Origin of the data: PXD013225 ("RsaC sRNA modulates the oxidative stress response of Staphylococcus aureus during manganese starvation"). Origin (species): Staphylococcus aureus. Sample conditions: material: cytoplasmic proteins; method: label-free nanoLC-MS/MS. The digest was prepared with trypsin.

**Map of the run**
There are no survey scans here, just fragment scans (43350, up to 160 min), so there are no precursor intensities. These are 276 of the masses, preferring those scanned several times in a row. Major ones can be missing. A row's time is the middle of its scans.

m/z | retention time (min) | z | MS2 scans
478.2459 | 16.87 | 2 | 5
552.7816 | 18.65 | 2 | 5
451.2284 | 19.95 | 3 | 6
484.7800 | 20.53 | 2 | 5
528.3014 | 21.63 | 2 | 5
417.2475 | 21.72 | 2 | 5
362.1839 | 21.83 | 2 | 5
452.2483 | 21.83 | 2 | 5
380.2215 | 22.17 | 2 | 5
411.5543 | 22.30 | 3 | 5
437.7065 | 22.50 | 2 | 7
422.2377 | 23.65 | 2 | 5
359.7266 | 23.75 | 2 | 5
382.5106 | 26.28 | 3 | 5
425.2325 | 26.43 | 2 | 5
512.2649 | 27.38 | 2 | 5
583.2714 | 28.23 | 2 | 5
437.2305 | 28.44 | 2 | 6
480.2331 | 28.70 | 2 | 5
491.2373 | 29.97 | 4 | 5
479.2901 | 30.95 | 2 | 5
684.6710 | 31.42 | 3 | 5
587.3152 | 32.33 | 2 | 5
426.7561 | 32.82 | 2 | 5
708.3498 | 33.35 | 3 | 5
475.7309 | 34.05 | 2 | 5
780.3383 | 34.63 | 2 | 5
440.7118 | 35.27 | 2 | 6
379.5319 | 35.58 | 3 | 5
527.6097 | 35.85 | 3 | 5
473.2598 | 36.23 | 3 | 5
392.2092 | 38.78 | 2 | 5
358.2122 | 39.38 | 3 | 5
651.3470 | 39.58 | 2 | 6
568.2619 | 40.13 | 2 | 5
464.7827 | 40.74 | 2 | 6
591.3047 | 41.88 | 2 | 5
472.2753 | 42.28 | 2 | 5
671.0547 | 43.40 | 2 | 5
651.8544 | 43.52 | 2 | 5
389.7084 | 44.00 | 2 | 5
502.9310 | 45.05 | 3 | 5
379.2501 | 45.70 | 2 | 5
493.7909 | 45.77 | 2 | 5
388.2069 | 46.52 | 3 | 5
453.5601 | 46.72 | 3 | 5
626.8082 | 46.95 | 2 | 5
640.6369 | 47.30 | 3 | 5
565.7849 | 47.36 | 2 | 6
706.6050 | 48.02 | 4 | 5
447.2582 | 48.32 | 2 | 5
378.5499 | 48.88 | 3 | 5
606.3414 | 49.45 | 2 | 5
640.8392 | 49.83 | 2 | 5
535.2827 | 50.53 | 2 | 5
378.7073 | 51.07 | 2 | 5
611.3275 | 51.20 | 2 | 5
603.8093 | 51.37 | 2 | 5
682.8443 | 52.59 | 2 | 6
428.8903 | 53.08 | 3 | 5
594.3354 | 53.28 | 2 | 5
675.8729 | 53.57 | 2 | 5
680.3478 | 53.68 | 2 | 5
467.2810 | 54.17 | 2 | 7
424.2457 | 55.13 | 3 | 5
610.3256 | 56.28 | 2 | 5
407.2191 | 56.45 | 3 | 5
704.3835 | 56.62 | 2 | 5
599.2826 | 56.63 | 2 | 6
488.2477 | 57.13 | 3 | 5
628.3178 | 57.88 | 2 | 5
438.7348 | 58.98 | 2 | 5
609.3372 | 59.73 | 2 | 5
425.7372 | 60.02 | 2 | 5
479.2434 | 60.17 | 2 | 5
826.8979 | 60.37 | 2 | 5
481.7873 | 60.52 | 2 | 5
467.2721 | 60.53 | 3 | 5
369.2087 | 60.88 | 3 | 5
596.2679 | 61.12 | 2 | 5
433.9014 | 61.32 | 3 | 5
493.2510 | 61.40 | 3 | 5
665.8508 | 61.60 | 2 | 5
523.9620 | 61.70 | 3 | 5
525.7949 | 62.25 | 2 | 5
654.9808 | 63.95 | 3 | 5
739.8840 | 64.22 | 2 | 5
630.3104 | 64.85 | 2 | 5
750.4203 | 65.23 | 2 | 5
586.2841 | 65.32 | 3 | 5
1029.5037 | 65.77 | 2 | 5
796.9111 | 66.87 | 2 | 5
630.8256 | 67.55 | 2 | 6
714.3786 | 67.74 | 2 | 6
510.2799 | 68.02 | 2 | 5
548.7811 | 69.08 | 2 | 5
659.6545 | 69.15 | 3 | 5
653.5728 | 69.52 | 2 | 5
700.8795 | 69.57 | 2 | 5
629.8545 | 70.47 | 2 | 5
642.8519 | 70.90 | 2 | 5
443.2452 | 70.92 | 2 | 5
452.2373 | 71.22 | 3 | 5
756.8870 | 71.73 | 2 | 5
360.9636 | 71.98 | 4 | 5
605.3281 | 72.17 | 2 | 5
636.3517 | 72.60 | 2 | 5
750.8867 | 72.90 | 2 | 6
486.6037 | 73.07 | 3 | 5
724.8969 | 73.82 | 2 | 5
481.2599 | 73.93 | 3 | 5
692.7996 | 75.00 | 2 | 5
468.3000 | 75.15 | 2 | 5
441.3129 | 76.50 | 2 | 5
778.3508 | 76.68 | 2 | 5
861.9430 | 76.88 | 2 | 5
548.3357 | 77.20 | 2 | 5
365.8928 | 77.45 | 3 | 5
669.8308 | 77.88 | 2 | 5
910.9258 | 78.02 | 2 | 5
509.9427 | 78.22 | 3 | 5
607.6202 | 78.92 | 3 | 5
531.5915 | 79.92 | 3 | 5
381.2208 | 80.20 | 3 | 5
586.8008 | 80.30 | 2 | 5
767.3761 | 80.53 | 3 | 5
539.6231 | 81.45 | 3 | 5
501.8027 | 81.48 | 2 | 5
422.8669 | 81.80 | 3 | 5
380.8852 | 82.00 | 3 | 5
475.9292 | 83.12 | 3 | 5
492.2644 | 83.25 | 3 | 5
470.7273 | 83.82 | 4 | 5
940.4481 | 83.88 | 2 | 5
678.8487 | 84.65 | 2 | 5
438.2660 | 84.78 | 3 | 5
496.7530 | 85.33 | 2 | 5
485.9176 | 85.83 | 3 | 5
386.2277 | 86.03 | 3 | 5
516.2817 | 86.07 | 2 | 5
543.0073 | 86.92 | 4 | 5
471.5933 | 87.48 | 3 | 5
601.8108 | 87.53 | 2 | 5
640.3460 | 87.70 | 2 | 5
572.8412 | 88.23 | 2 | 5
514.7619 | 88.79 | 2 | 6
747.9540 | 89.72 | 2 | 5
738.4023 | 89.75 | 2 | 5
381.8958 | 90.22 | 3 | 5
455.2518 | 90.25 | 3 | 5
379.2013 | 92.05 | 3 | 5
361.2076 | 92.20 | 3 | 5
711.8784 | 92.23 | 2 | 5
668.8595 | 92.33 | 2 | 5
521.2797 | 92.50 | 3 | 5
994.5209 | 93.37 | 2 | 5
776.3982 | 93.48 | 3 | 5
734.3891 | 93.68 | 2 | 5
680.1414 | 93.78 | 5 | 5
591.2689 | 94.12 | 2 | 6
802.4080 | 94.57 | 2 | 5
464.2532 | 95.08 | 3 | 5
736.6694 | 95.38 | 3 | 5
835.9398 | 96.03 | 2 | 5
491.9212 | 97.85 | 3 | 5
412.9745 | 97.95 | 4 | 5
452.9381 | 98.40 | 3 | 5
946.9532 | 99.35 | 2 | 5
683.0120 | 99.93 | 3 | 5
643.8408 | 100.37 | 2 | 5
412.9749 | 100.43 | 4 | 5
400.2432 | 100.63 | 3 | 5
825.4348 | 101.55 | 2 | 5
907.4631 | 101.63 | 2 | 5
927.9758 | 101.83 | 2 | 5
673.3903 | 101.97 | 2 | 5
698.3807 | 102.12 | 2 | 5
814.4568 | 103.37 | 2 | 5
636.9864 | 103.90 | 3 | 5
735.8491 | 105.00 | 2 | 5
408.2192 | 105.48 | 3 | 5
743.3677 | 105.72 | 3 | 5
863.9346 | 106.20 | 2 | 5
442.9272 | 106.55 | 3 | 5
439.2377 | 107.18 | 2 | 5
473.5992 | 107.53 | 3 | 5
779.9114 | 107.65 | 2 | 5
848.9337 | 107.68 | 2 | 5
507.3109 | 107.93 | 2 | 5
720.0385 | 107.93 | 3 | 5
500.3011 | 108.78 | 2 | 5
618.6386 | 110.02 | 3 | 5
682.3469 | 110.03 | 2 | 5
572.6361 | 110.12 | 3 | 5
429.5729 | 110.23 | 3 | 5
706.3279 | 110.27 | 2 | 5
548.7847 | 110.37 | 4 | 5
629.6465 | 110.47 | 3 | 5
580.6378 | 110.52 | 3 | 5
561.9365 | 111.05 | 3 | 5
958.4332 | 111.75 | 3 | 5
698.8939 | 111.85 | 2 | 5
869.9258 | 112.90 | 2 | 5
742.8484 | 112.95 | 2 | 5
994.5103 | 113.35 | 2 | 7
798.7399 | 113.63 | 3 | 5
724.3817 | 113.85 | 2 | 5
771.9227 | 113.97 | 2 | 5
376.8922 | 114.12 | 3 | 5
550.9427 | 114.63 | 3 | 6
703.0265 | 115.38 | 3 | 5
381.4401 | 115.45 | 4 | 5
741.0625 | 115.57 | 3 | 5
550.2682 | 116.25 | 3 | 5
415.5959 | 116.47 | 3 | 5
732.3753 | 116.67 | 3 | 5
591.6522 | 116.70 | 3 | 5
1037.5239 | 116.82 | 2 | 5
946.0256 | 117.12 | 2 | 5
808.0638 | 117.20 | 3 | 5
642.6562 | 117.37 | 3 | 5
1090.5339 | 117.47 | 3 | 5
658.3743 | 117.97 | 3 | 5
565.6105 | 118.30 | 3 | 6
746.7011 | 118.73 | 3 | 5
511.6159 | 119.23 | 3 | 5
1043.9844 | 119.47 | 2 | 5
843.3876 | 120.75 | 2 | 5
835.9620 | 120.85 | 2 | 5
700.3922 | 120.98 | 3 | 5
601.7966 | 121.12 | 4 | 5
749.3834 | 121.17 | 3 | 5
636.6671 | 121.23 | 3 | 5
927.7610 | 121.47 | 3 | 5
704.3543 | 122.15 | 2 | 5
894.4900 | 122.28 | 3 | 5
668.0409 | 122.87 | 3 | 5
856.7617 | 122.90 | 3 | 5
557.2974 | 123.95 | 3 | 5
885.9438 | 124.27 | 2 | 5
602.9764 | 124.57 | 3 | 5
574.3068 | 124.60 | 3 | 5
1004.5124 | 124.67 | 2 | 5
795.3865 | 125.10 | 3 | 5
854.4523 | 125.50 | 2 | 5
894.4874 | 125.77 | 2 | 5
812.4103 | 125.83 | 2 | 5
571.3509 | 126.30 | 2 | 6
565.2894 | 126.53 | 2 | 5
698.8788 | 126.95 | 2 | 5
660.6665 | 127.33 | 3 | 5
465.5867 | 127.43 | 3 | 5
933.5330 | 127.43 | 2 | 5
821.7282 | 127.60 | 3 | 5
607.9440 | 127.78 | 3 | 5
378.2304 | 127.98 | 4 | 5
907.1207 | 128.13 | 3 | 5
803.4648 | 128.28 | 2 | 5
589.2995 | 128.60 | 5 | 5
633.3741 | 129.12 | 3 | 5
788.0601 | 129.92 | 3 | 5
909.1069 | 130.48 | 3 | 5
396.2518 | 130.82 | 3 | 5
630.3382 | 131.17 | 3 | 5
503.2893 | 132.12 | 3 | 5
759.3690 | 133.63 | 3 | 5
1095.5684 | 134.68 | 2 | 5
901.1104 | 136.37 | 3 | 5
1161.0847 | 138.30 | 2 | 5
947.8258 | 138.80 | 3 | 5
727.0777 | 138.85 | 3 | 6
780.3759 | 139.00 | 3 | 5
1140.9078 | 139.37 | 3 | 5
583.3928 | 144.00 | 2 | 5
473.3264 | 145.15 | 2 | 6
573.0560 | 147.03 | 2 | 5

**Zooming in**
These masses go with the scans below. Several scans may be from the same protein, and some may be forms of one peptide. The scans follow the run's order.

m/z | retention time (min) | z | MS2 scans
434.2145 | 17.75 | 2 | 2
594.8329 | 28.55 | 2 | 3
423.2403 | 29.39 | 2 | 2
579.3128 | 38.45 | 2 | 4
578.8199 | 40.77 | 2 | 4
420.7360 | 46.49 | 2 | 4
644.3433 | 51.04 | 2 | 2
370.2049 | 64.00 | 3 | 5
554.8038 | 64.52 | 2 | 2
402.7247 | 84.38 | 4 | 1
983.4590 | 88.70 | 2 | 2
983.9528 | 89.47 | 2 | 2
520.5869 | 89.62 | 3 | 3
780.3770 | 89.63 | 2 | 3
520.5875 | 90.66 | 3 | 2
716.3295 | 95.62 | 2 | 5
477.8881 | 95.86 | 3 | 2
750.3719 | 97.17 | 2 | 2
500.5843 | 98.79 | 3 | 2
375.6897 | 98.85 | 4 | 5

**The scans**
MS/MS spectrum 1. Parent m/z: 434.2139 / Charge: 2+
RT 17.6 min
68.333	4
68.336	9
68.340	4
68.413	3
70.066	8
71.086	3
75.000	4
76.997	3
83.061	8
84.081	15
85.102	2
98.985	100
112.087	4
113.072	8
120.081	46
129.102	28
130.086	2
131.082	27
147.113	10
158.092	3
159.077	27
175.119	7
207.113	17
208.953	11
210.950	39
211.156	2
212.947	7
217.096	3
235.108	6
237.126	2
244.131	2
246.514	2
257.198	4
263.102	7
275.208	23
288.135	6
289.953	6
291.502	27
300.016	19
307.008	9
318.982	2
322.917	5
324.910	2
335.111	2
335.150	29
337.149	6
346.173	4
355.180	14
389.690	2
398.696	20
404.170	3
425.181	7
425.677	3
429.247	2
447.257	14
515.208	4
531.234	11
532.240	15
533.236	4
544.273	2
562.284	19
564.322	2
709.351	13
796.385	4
Top candidate: ASFDGDKK
Probability: 99%
Fragment ions: 147.11 is y1 | 275.21 is y2 | 447.26 is y4 | 562.28 is y5 | 709.35 is y6 | 355.18 is y6^2 | 796.39 is y7 | 398.70 is y7^2 | 159.08 is b2 | 129.10 is y1-H2O | 130.09 is y1-NH3 | 257.20 is y2-H2O | 429.25 is y4-H2O | 544.27 is y5-H2O | 346.17 is y6-H2O^2 | 389.69 is y7-H2O^2 | 288.14 is b3-H2O | 131.08 is a2 | 84.08 is imm. K-NH3 | 120.08 is imm. F

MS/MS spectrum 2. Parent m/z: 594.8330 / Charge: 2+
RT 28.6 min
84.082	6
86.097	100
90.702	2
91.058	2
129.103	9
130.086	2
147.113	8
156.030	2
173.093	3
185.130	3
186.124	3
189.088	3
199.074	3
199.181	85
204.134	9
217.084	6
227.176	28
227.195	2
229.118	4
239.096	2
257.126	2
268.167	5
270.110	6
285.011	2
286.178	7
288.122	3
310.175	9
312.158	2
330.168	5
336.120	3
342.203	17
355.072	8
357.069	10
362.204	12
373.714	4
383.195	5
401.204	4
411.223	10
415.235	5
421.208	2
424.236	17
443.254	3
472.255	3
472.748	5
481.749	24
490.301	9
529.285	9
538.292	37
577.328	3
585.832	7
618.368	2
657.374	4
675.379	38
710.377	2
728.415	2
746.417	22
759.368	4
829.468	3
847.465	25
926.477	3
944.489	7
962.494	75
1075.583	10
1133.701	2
Top candidate: ILDTAGQKGTGK
Probability: 99%
Fragment ions: 147.11 is y1 | 204.13 is y2 | 362.20 is y4 | 490.30 is y5 | 675.38 is y7 | 746.42 is y8 | 373.71 is y8^2 | 847.47 is y9 | 424.24 is y9^2 | 962.49 is y10 | 481.75 is y10^2 | 1075.58 is y11 | 538.29 is y11^2 | 227.18 is b2 | 342.20 is b3 | 443.25 is b4 | 129.10 is y1-H2O | 130.09 is y1-NH3 | 186.12 is y2-H2O | 657.37 is y7-H2O | 415.24 is y9-H2O^2 | 944.49 is y10-H2O | 472.75 is y10-H2O^2 | 529.29 is y11-H2O^2 | 199.18 is a2 | 585.83 is precursor-H2O^2 | 173.09 is internal TA | 189.09 is internal DT-CO | 199.07 is internal DT-H2O | 217.08 is internal DT | 229.12 is internal LD | 257.13 is internal AGQ | 270.11 is internal DTA-H2O | 288.12 is internal DTA | 312.16 is internal LDT-H2O | 330.17 is internal LDT | 401.20 is internal LDTA | 84.08 is imm. K-NH3 | 86.10 is imm. L/I

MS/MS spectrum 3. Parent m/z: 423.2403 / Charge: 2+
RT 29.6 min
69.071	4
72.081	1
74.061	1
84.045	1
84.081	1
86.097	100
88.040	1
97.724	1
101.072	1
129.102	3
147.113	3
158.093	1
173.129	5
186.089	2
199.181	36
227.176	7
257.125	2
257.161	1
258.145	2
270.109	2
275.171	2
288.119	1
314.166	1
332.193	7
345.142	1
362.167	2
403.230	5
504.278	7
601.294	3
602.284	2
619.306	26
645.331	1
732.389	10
Against scan 2, this peptide measures about 343.19 Da lighter. Shared peaks include that scan's b2 and y1. Moved by the same mass: that scan's y7 to 332.19 (y3 here), y8 to 403.23 (y4 here), y9 to 504.28 (y5 here), y10 to 619.31 (y6 here), y11 to 732.39 (y7 here).
Top candidate: ILDTAGQK
Probability: 99%
Fragment ions: 147.11 is y1 | 275.17 is y2 | 332.19 is y3 | 403.23 is y4 | 504.28 is y5 | 619.31 is y6 | 732.39 is y7 | 227.18 is b2 | 129.10 is y1-H2O | 257.16 is y2-H2O | 258.15 is y2-NH3 | 601.29 is y6-H2O | 602.28 is y6-NH3 | 199.18 is a2 | 158.09 is internal GQ-CO | 186.09 is internal GQ | 257.13 is internal AGQ | 270.11 is internal DTA-H2O | 288.12 is internal DTA | 345.14 is internal DTAG | 74.06 is imm. T | 84.05 is imm. Q-NH3 | 84.08 is imm. K-NH3 | 86.10 is imm. L/I | 88.04 is imm. D | 101.07 is imm. Q

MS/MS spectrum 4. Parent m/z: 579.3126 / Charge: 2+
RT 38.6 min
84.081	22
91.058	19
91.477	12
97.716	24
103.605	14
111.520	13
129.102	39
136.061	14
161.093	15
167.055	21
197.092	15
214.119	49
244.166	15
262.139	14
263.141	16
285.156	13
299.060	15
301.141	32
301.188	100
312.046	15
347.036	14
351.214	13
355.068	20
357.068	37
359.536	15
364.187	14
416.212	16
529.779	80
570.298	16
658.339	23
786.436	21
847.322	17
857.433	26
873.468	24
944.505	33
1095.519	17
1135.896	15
Top candidate: VNASKELN(deam)GPK
Probability: 99%
Fragment ions: 244.17 is y2 | 301.19 is y3 | 416.21 is y4 | 658.34 is y6 | 786.44 is y7 | 873.47 is y8 | 944.51 is y9 | 529.78 is y10^2 | 214.12 is b2 | 285.16 is b3 | 857.43 is b8 | 129.10 is y1-H2O | 197.09 is b2-NH3 | 84.08 is imm. K-NH3

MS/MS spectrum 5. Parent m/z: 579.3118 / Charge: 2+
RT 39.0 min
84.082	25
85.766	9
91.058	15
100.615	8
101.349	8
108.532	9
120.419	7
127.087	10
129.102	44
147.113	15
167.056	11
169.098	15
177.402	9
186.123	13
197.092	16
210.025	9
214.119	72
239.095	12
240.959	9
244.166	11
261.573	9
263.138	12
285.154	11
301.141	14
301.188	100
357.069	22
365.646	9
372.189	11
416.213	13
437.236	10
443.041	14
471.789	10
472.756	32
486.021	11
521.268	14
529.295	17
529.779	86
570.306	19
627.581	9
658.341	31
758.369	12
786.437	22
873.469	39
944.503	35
Same precursor as scan 4 and at about the same time. Recurring here: that scan's y2, y3, y4, y6, y7, y8, y9 and y10^2.
Top candidate: VNASKELN(deam)GPK
Probability: 99%
Fragment ions: 147.11 is y1 | 244.17 is y2 | 301.19 is y3 | 416.21 is y4 | 529.30 is y5 | 658.34 is y6 | 786.44 is y7 | 873.47 is y8 | 437.24 is y8^2 | 944.50 is y9 | 472.76 is y9^2 | 529.78 is y10^2 | 214.12 is b2 | 285.15 is b3 | 372.19 is b4 | 129.10 is y1-H2O | 521.27 is y10-NH3^2 | 197.09 is b2-NH3 | 186.12 is a2 | 570.31 is precursor-H2O^2 | 84.08 is imm. K-NH3

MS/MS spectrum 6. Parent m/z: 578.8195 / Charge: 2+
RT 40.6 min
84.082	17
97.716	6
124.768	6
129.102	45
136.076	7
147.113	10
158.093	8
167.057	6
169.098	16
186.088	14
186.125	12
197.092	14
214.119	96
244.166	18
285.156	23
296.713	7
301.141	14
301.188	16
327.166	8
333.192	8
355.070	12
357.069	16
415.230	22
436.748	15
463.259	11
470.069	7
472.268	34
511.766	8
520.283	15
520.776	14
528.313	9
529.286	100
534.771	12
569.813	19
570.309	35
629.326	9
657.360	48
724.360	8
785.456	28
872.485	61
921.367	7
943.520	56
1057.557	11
Compared with scan 5, this peptide measures about 0.98 Da lighter. The peaks in common include scan 5's b2, b3, y1, y2 and y3. Moved by the same mass: scan 5's y4 to 415.23, y5 to 528.31, y6 to 657.36, y7 to 785.46, y8 to 872.49.
Top candidate: VNASKELNGPK
Probability: 99%
Fragment ions: 147.11 is y1 | 244.17 is y2 | 301.19 is y3 | 415.23 is y4 | 528.31 is y5 | 657.36 is y6 | 785.46 is y7 | 872.49 is y8 | 436.75 is y8^2 | 943.52 is y9 | 472.27 is y9^2 | 1057.56 is y10 | 529.29 is y10^2 | 214.12 is b2 | 285.16 is b3 | 629.33 is b6 | 129.10 is y1-H2O | 463.26 is y9-H2O^2 | 520.28 is y10-H2O^2 | 520.78 is y10-NH3^2 | 197.09 is b2-NH3 | 186.13 is a2 | 569.81 is precursor-H2O^2 | 570.31 is precursor-NH3^2 | 158.09 is internal NA-CO | 186.09 is internal NA | 84.08 is imm. K-NH3

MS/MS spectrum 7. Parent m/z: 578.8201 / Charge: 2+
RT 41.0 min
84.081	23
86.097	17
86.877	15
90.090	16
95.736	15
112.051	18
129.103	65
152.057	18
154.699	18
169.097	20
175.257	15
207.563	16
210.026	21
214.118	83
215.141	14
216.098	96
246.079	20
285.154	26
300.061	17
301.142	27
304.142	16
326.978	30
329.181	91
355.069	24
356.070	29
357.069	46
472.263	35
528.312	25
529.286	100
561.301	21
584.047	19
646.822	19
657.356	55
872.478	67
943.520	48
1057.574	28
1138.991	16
Same precursor as scan 6 and at about the same time. The peaks in common include scan 6's b2, b3, y5, y6, y8, y9, y9^2 and y10^2.
Top candidate: VNASKELNGPK
Probability: 99%
Fragment ions: 528.31 is y5 | 657.36 is y6 | 329.18 is y6^2 | 872.48 is y8 | 943.52 is y9 | 472.26 is y9^2 | 529.29 is y10^2 | 214.12 is b2 | 285.15 is b3 | 129.10 is y1-H2O | 84.08 is imm. K-NH3 | 86.10 is imm. L/I

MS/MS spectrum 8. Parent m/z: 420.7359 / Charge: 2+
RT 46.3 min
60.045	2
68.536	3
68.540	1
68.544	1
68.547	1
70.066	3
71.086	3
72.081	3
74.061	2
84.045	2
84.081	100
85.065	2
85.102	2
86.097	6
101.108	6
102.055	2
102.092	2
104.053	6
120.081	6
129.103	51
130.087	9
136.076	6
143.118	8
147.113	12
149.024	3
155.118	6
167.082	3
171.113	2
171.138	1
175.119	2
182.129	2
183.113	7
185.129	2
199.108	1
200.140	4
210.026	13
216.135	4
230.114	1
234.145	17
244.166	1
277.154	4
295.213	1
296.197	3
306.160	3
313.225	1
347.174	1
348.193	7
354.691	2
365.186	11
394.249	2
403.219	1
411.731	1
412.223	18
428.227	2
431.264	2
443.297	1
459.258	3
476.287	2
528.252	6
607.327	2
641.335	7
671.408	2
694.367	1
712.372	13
Top candidate: KALYMSK
Probability: 99%
Fragment ions: 147.11 is y1 | 234.15 is y2 | 365.19 is y3 | 528.25 is y4 | 641.34 is y5 | 712.37 is y6 | 200.14 is b2 | 313.23 is b3 | 476.29 is b4 | 607.33 is b5 | 694.37 is b6 | 129.10 is y1-H2O | 130.09 is y1-NH3 | 216.14 is y2-H2O | 347.17 is y3-H2O | 182.13 is b2-H2O | 183.11 is b2-NH3 | 295.21 is b3-H2O | 296.20 is b3-NH3 | 459.26 is b4-NH3 | 101.11 is a1 | 411.73 is precursor-H2O^2 | 412.22 is precursor-NH3^2 | 348.19 is internal ALY | 60.05 is imm. S | 84.08 is imm. K-NH3 | 86.10 is imm. L/I | 104.05 is imm. M | 136.08 is imm. Y

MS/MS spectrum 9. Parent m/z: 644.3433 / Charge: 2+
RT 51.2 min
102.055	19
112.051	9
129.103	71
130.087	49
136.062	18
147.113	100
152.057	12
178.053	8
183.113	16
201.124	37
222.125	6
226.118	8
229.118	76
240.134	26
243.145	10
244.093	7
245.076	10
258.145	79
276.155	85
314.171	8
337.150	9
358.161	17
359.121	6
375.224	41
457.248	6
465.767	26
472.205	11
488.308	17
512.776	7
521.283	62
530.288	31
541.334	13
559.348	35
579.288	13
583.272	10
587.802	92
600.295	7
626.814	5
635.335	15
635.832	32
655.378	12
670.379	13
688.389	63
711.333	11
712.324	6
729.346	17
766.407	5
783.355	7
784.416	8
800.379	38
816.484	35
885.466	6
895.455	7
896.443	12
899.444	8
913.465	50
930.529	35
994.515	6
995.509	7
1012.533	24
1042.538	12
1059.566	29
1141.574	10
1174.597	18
Top candidate: LDENKEALVEK
Probability: 99%
Fragment ions: 147.11 is y1 | 276.16 is y2 | 375.22 is y3 | 488.31 is y4 | 559.35 is y5 | 688.39 is y6 | 816.48 is y7 | 930.53 is y8 | 465.77 is y8^2 | 1059.57 is y9 | 530.29 is y9^2 | 1174.60 is y10 | 587.80 is y10^2 | 229.12 is b2 | 358.16 is b3 | 472.21 is b4 | 600.30 is b5 | 729.35 is b6 | 800.38 is b7 | 913.47 is b8 | 1012.53 is b9 | 1141.57 is b10 | 129.10 is y1-H2O | 130.09 is y1-NH3 | 258.15 is y2-H2O | 541.33 is y5-H2O | 670.38 is y6-H2O | 1042.54 is y9-NH3 | 521.28 is y9-H2O^2 | 579.29 is y10-NH3^2 | 583.27 is b5-NH3 | 711.33 is b6-H2O | 783.36 is b7-NH3 | 895.46 is b8-H2O | 896.44 is b8-NH3 | 994.52 is b9-H2O | 995.51 is b9-NH3 | 201.12 is a2 | 885.47 is a8 | 635.34 is precursor-H2O^2 | 635.83 is precursor-NH3^2 | 243.15 is internal NK | 244.09 is internal EN | 245.08 is internal DE | 314.17 is internal EAL | 359.12 is internal DEN | 102.06 is imm. E

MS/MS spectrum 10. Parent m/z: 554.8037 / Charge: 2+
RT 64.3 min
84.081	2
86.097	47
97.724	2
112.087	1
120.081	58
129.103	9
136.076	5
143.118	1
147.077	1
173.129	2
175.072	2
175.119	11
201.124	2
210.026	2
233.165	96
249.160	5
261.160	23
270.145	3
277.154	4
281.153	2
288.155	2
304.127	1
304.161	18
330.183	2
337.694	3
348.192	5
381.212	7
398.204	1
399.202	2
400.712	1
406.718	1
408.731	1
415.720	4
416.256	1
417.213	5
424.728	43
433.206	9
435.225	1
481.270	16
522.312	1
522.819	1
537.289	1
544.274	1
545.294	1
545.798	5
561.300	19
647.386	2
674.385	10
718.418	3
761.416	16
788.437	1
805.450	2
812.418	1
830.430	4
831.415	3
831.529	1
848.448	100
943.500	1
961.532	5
Top candidate: FISSIKEER
Probability: 99%
Fragment ions: 175.12 is y1 | 304.16 is y2 | 433.21 is y3 | 561.30 is y4 | 281.15 is y4^2 | 674.39 is y5 | 337.69 is y5^2 | 761.42 is y6 | 381.21 is y6^2 | 848.45 is y7 | 424.73 is y7^2 | 961.53 is y8 | 481.27 is y8^2 | 261.16 is b2 | 348.19 is b3 | 435.23 is b4 | 805.45 is b7 | 544.27 is y4-NH3 | 830.43 is y7-H2O | 831.42 is y7-NH3 | 415.72 is y7-H2O^2 | 330.18 is b3-H2O | 417.21 is b4-H2O | 233.17 is a2 | 545.80 is precursor-H2O^2 | 147.08 is internal SS-CO | 173.13 is internal IS-CO | 175.07 is internal SS | 201.12 is internal IS | 270.15 is internal ISS-H2O | 288.16 is internal ISS | 84.08 is imm. K-NH3 | 86.10 is imm. L/I | 112.09 is imm. R-NH3 | 120.08 is imm. F

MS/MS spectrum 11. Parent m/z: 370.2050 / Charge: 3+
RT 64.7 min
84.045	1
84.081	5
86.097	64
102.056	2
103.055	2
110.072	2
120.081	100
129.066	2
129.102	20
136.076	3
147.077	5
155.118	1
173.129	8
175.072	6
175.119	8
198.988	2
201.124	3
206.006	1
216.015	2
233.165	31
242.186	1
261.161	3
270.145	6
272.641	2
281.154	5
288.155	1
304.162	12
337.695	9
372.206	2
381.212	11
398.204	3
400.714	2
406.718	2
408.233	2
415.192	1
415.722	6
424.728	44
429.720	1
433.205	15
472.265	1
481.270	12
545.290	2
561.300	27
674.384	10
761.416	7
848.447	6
The same neutral mass as scan 10, in a different charge state and at about the same time. Shared peaks include scan 10's y4^2, y5, y5^2, y6, y6^2, y7, y7^2 and y8^2.
Top candidate: FISSIKEER
Probability: 99%
Fragment ions: 175.12 is y1 | 304.16 is y2 | 433.21 is y3 | 561.30 is y4 | 281.15 is y4^2 | 674.38 is y5 | 337.70 is y5^2 | 761.42 is y6 | 381.21 is y6^2 | 848.45 is y7 | 424.73 is y7^2 | 481.27 is y8^2 | 261.16 is b2 | 415.19 is y3-H2O | 272.64 is y4-NH3^2 | 372.21 is y6-H2O^2 | 415.72 is y7-H2O^2 | 472.27 is y8-H2O^2 | 233.17 is a2 | 147.08 is internal SS-CO | 173.13 is internal IS-CO | 175.07 is internal SS | 201.12 is internal IS | 242.19 is internal IK | 270.15 is internal ISS-H2O | 288.16 is internal ISS | 84.05 is imm. E-H2O | 84.08 is imm. K-NH3 | 86.10 is imm. L/I | 102.06 is imm. E | 120.08 is imm. F

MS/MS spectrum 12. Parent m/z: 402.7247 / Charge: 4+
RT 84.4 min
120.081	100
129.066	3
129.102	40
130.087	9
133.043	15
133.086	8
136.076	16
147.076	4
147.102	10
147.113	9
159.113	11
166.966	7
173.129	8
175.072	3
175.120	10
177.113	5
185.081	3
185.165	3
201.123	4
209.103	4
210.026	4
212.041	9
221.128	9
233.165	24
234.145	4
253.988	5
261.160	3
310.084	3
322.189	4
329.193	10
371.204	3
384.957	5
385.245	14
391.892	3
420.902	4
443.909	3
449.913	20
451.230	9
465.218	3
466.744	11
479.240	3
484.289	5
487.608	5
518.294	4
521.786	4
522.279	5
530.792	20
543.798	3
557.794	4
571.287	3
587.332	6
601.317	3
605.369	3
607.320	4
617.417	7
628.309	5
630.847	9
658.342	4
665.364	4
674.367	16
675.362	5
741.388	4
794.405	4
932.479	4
Compared with scan 11, the neutral mass is about 499.28 Da heavier. The peaks in common include that scan's b2. Shifted by that mass, divided by the ion's charge: that scan's y3 to 932.48 (y8 here), y4^2 to 530.79 (y9^2 here), y5^2 to 587.33 (y10^2 here), y6^2 to 630.85 (y11^2 here), y7^2 to 674.37 (y12^2 here).
Top candidate: FISSIKEERVNASK
Probability: 99%
Fragment ions: 147.11 is y1 | 234.15 is y2 | 518.29 is y5 | 932.48 is y8 | 466.74 is y8^2 | 530.79 is y9^2 | 587.33 is y10^2 | 391.89 is y10^3 | 630.85 is y11^2 | 420.90 is y11^3 | 674.37 is y12^2 | 449.91 is y12^3 | 487.61 is y13^3 | 261.16 is b2 | 129.10 is y1-H2O | 130.09 is y1-NH3 | 521.79 is y9-H2O^2 | 522.28 is y9-NH3^2 | 665.36 is y12-H2O^2 | 233.17 is a2 | 147.08 is internal SS-CO | 173.13 is internal IS-CO | 175.07 is internal SS | 201.12 is internal IS | 120.08 is imm. F

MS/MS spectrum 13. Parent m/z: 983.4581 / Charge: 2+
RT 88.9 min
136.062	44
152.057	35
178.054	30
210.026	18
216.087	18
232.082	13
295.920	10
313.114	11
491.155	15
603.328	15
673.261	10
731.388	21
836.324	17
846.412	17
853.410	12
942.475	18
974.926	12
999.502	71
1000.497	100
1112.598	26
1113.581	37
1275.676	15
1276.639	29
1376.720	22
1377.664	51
Top candidate: DGASC(cam)VTYIGPNGAGHYVK
Probability: 90%
Fragment ions: 603.33 is y5 | 731.39 is y7 | 942.48 is y9 | 999.50 is y10 | 1112.60 is y11 | 1275.68 is y12 | 1376.72 is y13 | 491.16 is b5 | 853.41 is y16-NH3^2 | 313.11 is b4-H2O | 673.26 is b7-H2O | 836.32 is b8-H2O

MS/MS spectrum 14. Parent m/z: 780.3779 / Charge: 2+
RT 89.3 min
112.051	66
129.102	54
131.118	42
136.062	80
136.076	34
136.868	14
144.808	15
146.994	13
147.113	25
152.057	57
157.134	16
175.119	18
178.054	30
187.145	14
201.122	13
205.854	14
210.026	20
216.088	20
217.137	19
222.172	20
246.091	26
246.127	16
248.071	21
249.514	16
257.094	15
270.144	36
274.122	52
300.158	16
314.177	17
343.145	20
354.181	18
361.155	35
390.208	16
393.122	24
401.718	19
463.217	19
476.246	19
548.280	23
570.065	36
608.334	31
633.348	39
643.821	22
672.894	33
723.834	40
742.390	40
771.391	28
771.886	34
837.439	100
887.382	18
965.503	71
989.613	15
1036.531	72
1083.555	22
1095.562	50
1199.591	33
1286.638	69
Top candidate: IC(cam)SYAQGFAQMRK
Probability: 99%
Fragment ions: 147.11 is y1 | 633.35 is y5 | 837.44 is y7 | 965.50 is y8 | 1036.53 is y9 | 1199.59 is y10 | 1286.64 is y11 | 643.82 is y11^2 | 723.83 is y12^2 | 274.12 is b2 | 361.16 is b3 | 129.10 is y1-H2O | 343.15 is b3-H2O | 246.13 is a2 | 136.08 is imm. Y

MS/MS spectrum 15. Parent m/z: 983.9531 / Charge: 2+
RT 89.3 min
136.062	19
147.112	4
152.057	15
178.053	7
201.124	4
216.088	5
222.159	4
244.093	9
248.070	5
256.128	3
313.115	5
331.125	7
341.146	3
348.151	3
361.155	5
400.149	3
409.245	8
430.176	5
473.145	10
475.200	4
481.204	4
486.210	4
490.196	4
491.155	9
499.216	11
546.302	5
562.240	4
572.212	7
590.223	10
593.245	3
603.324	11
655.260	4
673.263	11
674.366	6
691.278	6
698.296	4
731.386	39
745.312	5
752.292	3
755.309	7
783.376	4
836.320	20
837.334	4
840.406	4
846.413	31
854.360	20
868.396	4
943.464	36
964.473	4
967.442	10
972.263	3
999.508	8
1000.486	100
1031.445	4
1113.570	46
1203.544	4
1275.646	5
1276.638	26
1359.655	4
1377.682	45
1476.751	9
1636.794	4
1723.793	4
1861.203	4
Against scan 13, this peptide measures about 0.99 Da heavier. Shared peaks include that scan's b5, y5 and y7. Moved by the same mass: scan 13's y9 to 943.46, y10 to 1000.49, y11 to 1113.57, y13 to 1377.68.
Top candidate: DGASC(cam)VTYIGPN(deam)GAGHYVK
Probability: 99%
Fragment ions: 147.11 is y1 | 409.25 is y3 | 546.30 is y4 | 603.32 is y5 | 674.37 is y6 | 731.39 is y7 | 846.41 is y8 | 943.46 is y9 | 1000.49 is y10 | 1113.57 is y11 | 1276.64 is y12 | 1377.68 is y13 | 1476.75 is y14 | 1636.79 is y15 | 1723.79 is y16 | 244.09 is b3 | 331.13 is b4 | 491.16 is b5 | 590.22 is b6 | 691.28 is b7 | 1359.66 is y13-H2O | 313.12 is b4-H2O | 473.15 is b5-H2O | 572.21 is b6-H2O | 673.26 is b7-H2O | 836.32 is b8-H2O | 201.12 is internal VT | 248.07 is internal SC(cam) | 341.15 is internal PN(deam)GA | 361.16 is internal C(cam)VT

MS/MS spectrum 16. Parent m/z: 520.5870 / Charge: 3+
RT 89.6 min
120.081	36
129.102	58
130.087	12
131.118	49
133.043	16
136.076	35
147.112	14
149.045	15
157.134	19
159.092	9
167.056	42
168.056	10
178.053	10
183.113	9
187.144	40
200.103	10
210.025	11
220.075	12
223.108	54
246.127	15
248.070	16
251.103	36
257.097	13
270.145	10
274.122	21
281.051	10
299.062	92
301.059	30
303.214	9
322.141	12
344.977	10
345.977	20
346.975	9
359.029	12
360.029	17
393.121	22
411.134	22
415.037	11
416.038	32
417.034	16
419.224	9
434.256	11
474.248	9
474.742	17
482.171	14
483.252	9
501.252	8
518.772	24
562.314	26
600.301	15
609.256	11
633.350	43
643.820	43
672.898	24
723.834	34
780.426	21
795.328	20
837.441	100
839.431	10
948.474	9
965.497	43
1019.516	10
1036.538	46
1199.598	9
Same neutral mass as scan 14, in a different charge state and at about the same time. The peaks in common include that scan's y1, y5, y7, y8, y9, y10, y11^2 and y12^2.
Top candidate: IC(cam)SYAQGFAQMRK
Probability: 99%
Fragment ions: 147.11 is y1 | 303.21 is y2 | 434.26 is y3 | 562.31 is y4 | 633.35 is y5 | 780.43 is y6 | 837.44 is y7 | 419.22 is y7^2 | 965.50 is y8 | 483.25 is y8^2 | 1036.54 is y9 | 518.77 is y9^2 | 1199.60 is y10 | 600.30 is y10^2 | 643.82 is y11^2 | 723.83 is y12^2 | 274.12 is b2 | 129.10 is y1-H2O | 130.09 is y1-NH3 | 948.47 is y8-NH3 | 474.74 is y8-NH3^2 | 1019.52 is y9-NH3 | 246.13 is a2 | 200.10 is internal AQ | 220.08 is internal C(cam)S-CO | 223.11 is internal SY-CO | 248.07 is internal C(cam)S | 251.10 is internal SY | 322.14 is internal SYA | 393.12 is internal C(cam)SY-H2O | 411.13 is internal C(cam)SY | 482.17 is internal C(cam)SYA | 120.08 is imm. F | 133.04 is imm. C(cam) | 136.08 is imm. Y

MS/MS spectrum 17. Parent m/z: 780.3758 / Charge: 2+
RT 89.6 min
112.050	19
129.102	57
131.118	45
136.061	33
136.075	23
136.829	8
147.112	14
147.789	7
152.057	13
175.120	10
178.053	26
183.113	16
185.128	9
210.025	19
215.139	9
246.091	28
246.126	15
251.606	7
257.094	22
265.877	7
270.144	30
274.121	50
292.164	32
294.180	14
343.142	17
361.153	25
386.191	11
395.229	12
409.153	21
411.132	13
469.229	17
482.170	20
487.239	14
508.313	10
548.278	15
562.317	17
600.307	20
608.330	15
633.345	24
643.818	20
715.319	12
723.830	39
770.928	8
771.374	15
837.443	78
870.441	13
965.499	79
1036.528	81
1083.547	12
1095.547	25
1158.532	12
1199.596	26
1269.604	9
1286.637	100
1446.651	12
Same neutral mass as scan 16, at another charge and at about the same time. Shared peaks include that scan's y5, y7, y8, y9, y10, y10^2, y11^2 and y12^2.
Top candidate: IC(cam)SYAQGFAQMRK
Probability: 99%
Fragment ions: 147.11 is y1 | 562.32 is y4 | 633.35 is y5 | 837.44 is y7 | 965.50 is y8 | 1036.53 is y9 | 1199.60 is y10 | 600.31 is y10^2 | 1286.64 is y11 | 643.82 is y11^2 | 1446.65 is y12 | 723.83 is y12^2 | 274.12 is b2 | 361.15 is b3 | 129.10 is y1-H2O | 1269.60 is y11-NH3 | 715.32 is y12-NH3^2 | 343.14 is b3-H2O | 246.13 is a2 | 771.37 is precursor-H2O^2 | 411.13 is internal C(cam)SY | 482.17 is internal C(cam)SYA | 136.08 is imm. Y

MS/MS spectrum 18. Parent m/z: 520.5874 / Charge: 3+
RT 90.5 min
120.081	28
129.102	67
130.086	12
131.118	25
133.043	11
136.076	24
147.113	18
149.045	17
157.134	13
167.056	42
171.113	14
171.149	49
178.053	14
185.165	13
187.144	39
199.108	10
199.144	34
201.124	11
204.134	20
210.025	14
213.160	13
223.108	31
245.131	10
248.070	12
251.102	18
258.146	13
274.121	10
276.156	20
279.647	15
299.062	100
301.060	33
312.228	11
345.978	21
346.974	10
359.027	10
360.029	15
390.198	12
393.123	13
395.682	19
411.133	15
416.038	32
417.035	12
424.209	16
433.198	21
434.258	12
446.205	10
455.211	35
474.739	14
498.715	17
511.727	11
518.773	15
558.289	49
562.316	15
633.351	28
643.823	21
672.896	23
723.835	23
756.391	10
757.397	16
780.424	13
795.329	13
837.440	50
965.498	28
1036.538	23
The same neutral mass as scan 14, at another charge. Shared peaks include that scan's b2, y1, y5, y7, y8, y9, y11^2 and y12^2.
Top candidate: IC(cam)SYAQGFAQMRK
Probability: 99%
Fragment ions: 147.11 is y1 | 434.26 is y3 | 562.32 is y4 | 633.35 is y5 | 780.42 is y6 | 837.44 is y7 | 965.50 is y8 | 1036.54 is y9 | 518.77 is y9^2 | 643.82 is y11^2 | 723.84 is y12^2 | 274.12 is b2 | 129.10 is y1-H2O | 130.09 is y1-NH3 | 474.74 is y8-NH3^2 | 393.12 is internal C(cam)SY-H2O | 411.13 is internal C(cam)SY | 120.08 is imm. F | 133.04 is imm. C(cam) | 136.08 is imm. Y
Probably mixed in: VVLVTAMSPTPAGEGK (3+), giving 199.14 is b2 | 204.13 is y2 | 312.23 is b3 | 390.20 is y4 | 558.29 is y6 | 756.39 is y8

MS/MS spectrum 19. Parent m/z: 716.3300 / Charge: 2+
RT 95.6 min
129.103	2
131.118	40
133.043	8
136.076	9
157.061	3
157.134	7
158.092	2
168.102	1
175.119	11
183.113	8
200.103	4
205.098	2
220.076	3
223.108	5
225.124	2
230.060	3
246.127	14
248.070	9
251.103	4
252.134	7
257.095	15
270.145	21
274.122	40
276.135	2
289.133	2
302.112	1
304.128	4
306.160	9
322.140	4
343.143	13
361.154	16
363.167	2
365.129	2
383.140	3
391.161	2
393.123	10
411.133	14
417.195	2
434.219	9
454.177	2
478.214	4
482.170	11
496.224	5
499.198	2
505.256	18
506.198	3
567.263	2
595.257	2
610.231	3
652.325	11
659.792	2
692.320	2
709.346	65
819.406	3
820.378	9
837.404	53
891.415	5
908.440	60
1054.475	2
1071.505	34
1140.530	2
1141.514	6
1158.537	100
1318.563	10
Compared with scan 17, the neutral mass is about 128.09 Da lighter. The peaks in common include scan 17's b2 and b3. Shifted by that mass: that scan's y4 to 434.22 (y3 here), y5 to 505.26 (y4 here), y7 to 709.35 (y6 here), y8 to 837.40 (y7 here), y9 to 908.44 (y8 here).
Top candidate: IC(cam)SYAQGFAQMR
Probability: 99%
Fragment ions: 175.12 is y1 | 306.16 is y2 | 434.22 is y3 | 505.26 is y4 | 652.33 is y5 | 709.35 is y6 | 837.40 is y7 | 908.44 is y8 | 1071.51 is y9 | 1158.54 is y10 | 1318.56 is y11 | 659.79 is y11^2 | 274.12 is b2 | 361.15 is b3 | 595.26 is b5 | 158.09 is y1-NH3 | 289.13 is y2-NH3 | 417.20 is y3-NH3 | 692.32 is y6-NH3 | 820.38 is y7-NH3 | 891.42 is y8-NH3 | 1054.48 is y9-NH3 | 1140.53 is y10-H2O | 1141.51 is y10-NH3 | 343.14 is b3-H2O | 246.13 is a2 | 567.26 is a5 | 200.10 is internal AQ | 205.10 is internal GF | 220.08 is internal C(cam)S-CO | 223.11 is internal SY-CO | 230.06 is internal C(cam)S-H2O | 248.07 is internal C(cam)S | 251.10 is internal SY | 276.14 is internal GFA | 304.13 is internal SYA-H2O | 322.14 is internal SYA | 363.17 is internal YAQ | 393.12 is internal C(cam)SY-H2O | 411.13 is internal C(cam)SY | 478.21 is internal FAQM | 482.17 is internal C(cam)SYA | 133.04 is imm. C(cam) | 136.08 is imm. Y

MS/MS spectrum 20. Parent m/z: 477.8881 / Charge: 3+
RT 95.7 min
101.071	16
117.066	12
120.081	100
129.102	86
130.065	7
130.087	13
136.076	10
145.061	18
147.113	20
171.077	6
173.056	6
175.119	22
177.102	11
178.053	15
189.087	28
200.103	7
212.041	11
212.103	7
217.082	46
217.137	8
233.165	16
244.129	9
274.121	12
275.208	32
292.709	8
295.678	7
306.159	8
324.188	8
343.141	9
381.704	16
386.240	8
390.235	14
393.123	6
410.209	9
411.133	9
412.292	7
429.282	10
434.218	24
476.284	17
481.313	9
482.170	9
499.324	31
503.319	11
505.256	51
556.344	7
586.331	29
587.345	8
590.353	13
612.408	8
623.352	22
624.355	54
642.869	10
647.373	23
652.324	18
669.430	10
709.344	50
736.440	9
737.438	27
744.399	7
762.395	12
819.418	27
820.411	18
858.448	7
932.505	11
The same neutral mass as scan 19, in a different charge state and at about the same time. The peaks in common include that scan's b2, y1, y2, y3, y4, y5 and y6.
Top candidate: IC(cam)SYAQGFAQMR
Probability: 99%
Fragment ions: 175.12 is y1 | 306.16 is y2 | 434.22 is y3 | 505.26 is y4 | 652.32 is y5 | 709.34 is y6 | 274.12 is b2 | 343.14 is b3-H2O | 393.12 is internal C(cam)SY-H2O | 411.13 is internal C(cam)SY | 482.17 is internal C(cam)SYA | 101.07 is imm. Q | 120.08 is imm. F | 136.08 is imm. Y

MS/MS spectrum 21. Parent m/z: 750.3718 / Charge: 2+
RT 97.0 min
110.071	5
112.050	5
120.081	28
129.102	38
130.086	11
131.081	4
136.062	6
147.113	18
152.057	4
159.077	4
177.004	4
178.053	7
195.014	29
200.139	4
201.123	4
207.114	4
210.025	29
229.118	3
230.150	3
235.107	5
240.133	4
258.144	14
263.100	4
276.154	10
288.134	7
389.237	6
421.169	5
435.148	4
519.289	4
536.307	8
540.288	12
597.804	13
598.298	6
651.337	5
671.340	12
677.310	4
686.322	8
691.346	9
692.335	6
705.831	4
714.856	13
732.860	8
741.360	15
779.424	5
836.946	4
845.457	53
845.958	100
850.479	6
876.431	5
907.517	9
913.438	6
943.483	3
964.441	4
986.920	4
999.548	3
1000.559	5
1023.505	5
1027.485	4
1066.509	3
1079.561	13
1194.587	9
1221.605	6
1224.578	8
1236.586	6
Compared with scan 1, this peptide measures about 632.32 Da heavier. The peaks in common include that scan's b2 and y1. Shifted by that mass, divided by the ion's charge: that scan's y2 to 907.52 (y7 here), y4 to 1079.56 (y9 here), y5 to 1194.59 (y10 here), y6^2 to 671.34 (y11^2 here), y7^2 to 714.86 (y12^2 here).
Top candidate: ASFDGDKKDFLEK
Probability: 99%
Fragment ions: 147.11 is y1 | 276.15 is y2 | 389.24 is y3 | 536.31 is y4 | 651.34 is y5 | 779.42 is y6 | 907.52 is y7 | 1079.56 is y9 | 540.29 is y9^2 | 1194.59 is y10 | 597.80 is y10^2 | 671.34 is y11^2 | 714.86 is y12^2 | 159.08 is b2 | 421.17 is b4 | 964.44 is b9 | 1224.58 is b11 | 677.31 is b12^2 | 129.10 is y1-H2O | 130.09 is y1-NH3 | 258.14 is y2-H2O | 519.29 is y4-NH3 | 288.13 is b3-H2O | 131.08 is a2 | 741.36 is precursor-H2O^2 | 435.15 is internal FDGD | 120.08 is imm. F

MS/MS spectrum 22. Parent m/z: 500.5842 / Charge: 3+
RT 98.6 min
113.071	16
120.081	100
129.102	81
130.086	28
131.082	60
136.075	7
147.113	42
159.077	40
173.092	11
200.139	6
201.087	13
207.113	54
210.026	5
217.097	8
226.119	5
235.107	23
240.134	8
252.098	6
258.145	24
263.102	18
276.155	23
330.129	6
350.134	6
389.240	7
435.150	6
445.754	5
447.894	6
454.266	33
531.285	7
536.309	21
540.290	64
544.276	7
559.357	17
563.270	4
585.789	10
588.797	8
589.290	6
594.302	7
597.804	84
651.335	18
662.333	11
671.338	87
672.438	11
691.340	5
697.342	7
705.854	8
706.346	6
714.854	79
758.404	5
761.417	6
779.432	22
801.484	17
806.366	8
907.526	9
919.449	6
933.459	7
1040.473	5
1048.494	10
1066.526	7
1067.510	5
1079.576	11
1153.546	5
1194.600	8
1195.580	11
The same neutral mass as scan 21, in a different charge state, but 2 min later. Recurring here: scan 21's y6, y7, y9, y9^2, y10, y10^2, y11^2 and y12^2.
Top candidate: ASFDGDKKDFLEK
Probability: 99%
Fragment ions: 147.11 is y1 | 276.16 is y2 | 389.24 is y3 | 536.31 is y4 | 651.34 is y5 | 779.43 is y6 | 907.53 is y7 | 454.27 is y7^2 | 1079.58 is y9 | 540.29 is y9^2 | 1194.60 is y10 | 597.80 is y10^2 | 671.34 is y11^2 | 447.89 is y11^3 | 714.85 is y12^2 | 159.08 is b2 | 129.10 is y1-H2O | 130.09 is y1-NH3 | 258.15 is y2-H2O | 761.42 is y6-H2O | 445.75 is y7-NH3^2 | 531.29 is y9-H2O^2 | 588.80 is y10-H2O^2 | 589.29 is y10-NH3^2 | 662.33 is y11-H2O^2 | 705.85 is y12-H2O^2 | 706.35 is y12-NH3^2 | 131.08 is a2 | 207.11 is internal SF-CO | 217.10 is internal SF-H2O | 235.11 is internal SF | 263.10 is internal FD | 350.13 is internal SFD | 435.15 is internal FDGD | 120.08 is imm. F

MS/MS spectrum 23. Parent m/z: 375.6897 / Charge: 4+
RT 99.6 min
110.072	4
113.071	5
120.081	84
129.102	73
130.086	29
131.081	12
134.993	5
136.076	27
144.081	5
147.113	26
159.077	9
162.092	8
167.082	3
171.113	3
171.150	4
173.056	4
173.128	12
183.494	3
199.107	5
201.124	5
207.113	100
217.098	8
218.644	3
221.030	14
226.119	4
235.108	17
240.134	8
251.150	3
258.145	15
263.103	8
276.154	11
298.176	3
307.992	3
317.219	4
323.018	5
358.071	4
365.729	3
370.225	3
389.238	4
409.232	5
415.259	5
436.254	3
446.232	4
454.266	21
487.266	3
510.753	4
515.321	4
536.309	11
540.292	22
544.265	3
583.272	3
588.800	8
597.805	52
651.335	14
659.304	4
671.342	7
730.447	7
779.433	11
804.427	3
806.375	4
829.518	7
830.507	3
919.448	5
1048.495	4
The same neutral mass as scan 21, in a different charge state, but 3 min later. Shared peaks include scan 21's y2, y3, y4, y5, y6, y9^2, y10^2 and y11^2.
Top candidate: ASFDGDKKDFLEK
Probability: 99%
Fragment ions: 147.11 is y1 | 276.15 is y2 | 389.24 is y3 | 536.31 is y4 | 651.34 is y5 | 779.43 is y6 | 454.27 is y7^2 | 540.29 is y9^2 | 597.81 is y10^2 | 671.34 is y11^2 | 159.08 is b2 | 129.10 is y1-H2O | 130.09 is y1-NH3 | 258.15 is y2-H2O | 588.80 is y10-H2O^2 | 131.08 is a2 | 173.06 is internal DG | 207.11 is internal SF-CO | 217.10 is internal SF-H2O | 235.11 is internal SF | 263.10 is internal FD | 120.08 is imm. F

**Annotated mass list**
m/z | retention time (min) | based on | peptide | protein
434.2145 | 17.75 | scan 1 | ASFDGDKK | gnd
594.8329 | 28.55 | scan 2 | ILDTAGQKGTGK | gnd
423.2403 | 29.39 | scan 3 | ILDTAGQK | gnd
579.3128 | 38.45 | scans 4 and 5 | VNASKELN(deam)GPK | gnd
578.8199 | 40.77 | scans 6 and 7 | VNASKELNGPK | gnd
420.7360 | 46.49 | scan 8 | KALYMSK | gnd
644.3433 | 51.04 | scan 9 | LDENKEALVEK | gnd
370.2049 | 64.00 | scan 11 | FISSIKEER | gnd
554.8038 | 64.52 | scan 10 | FISSIKEER | gnd
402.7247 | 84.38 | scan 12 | FISSIKEERVNASK | gnd
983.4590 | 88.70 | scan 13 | DGASC(cam)VTYIGPNGAGHYVK | gnd
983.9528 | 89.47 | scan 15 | DGASC(cam)VTYIGPN(deam)GAGHYVK | gnd
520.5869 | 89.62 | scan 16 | IC(cam)SYAQGFAQMRK | gnd
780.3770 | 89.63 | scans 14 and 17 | IC(cam)SYAQGFAQMRK | gnd
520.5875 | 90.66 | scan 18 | IC(cam)SYAQGFAQMRK | gnd
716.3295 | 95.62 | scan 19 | IC(cam)SYAQGFAQMR | gnd
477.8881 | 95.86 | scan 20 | IC(cam)SYAQGFAQMR | gnd
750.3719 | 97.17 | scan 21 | ASFDGDKKDFLEK | gnd
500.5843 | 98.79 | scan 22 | ASFDGDKKDFLEK | gnd
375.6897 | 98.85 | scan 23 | ASFDGDKKDFLEK | gnd

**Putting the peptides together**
- Scans 1, 2, 3, 4, 5, 6, 7, 8, 9, 10, 11, 12, 13, 14, 15, 16, 17, 18, 19, 20, 21, 22 and 23: 12 peptides of 6-phosphogluconate dehydrogenase, decarboxylating (gnd, P63334). These scans cover residues 164-182, 241-263, 287-319 and 322-341 of its 468 residues.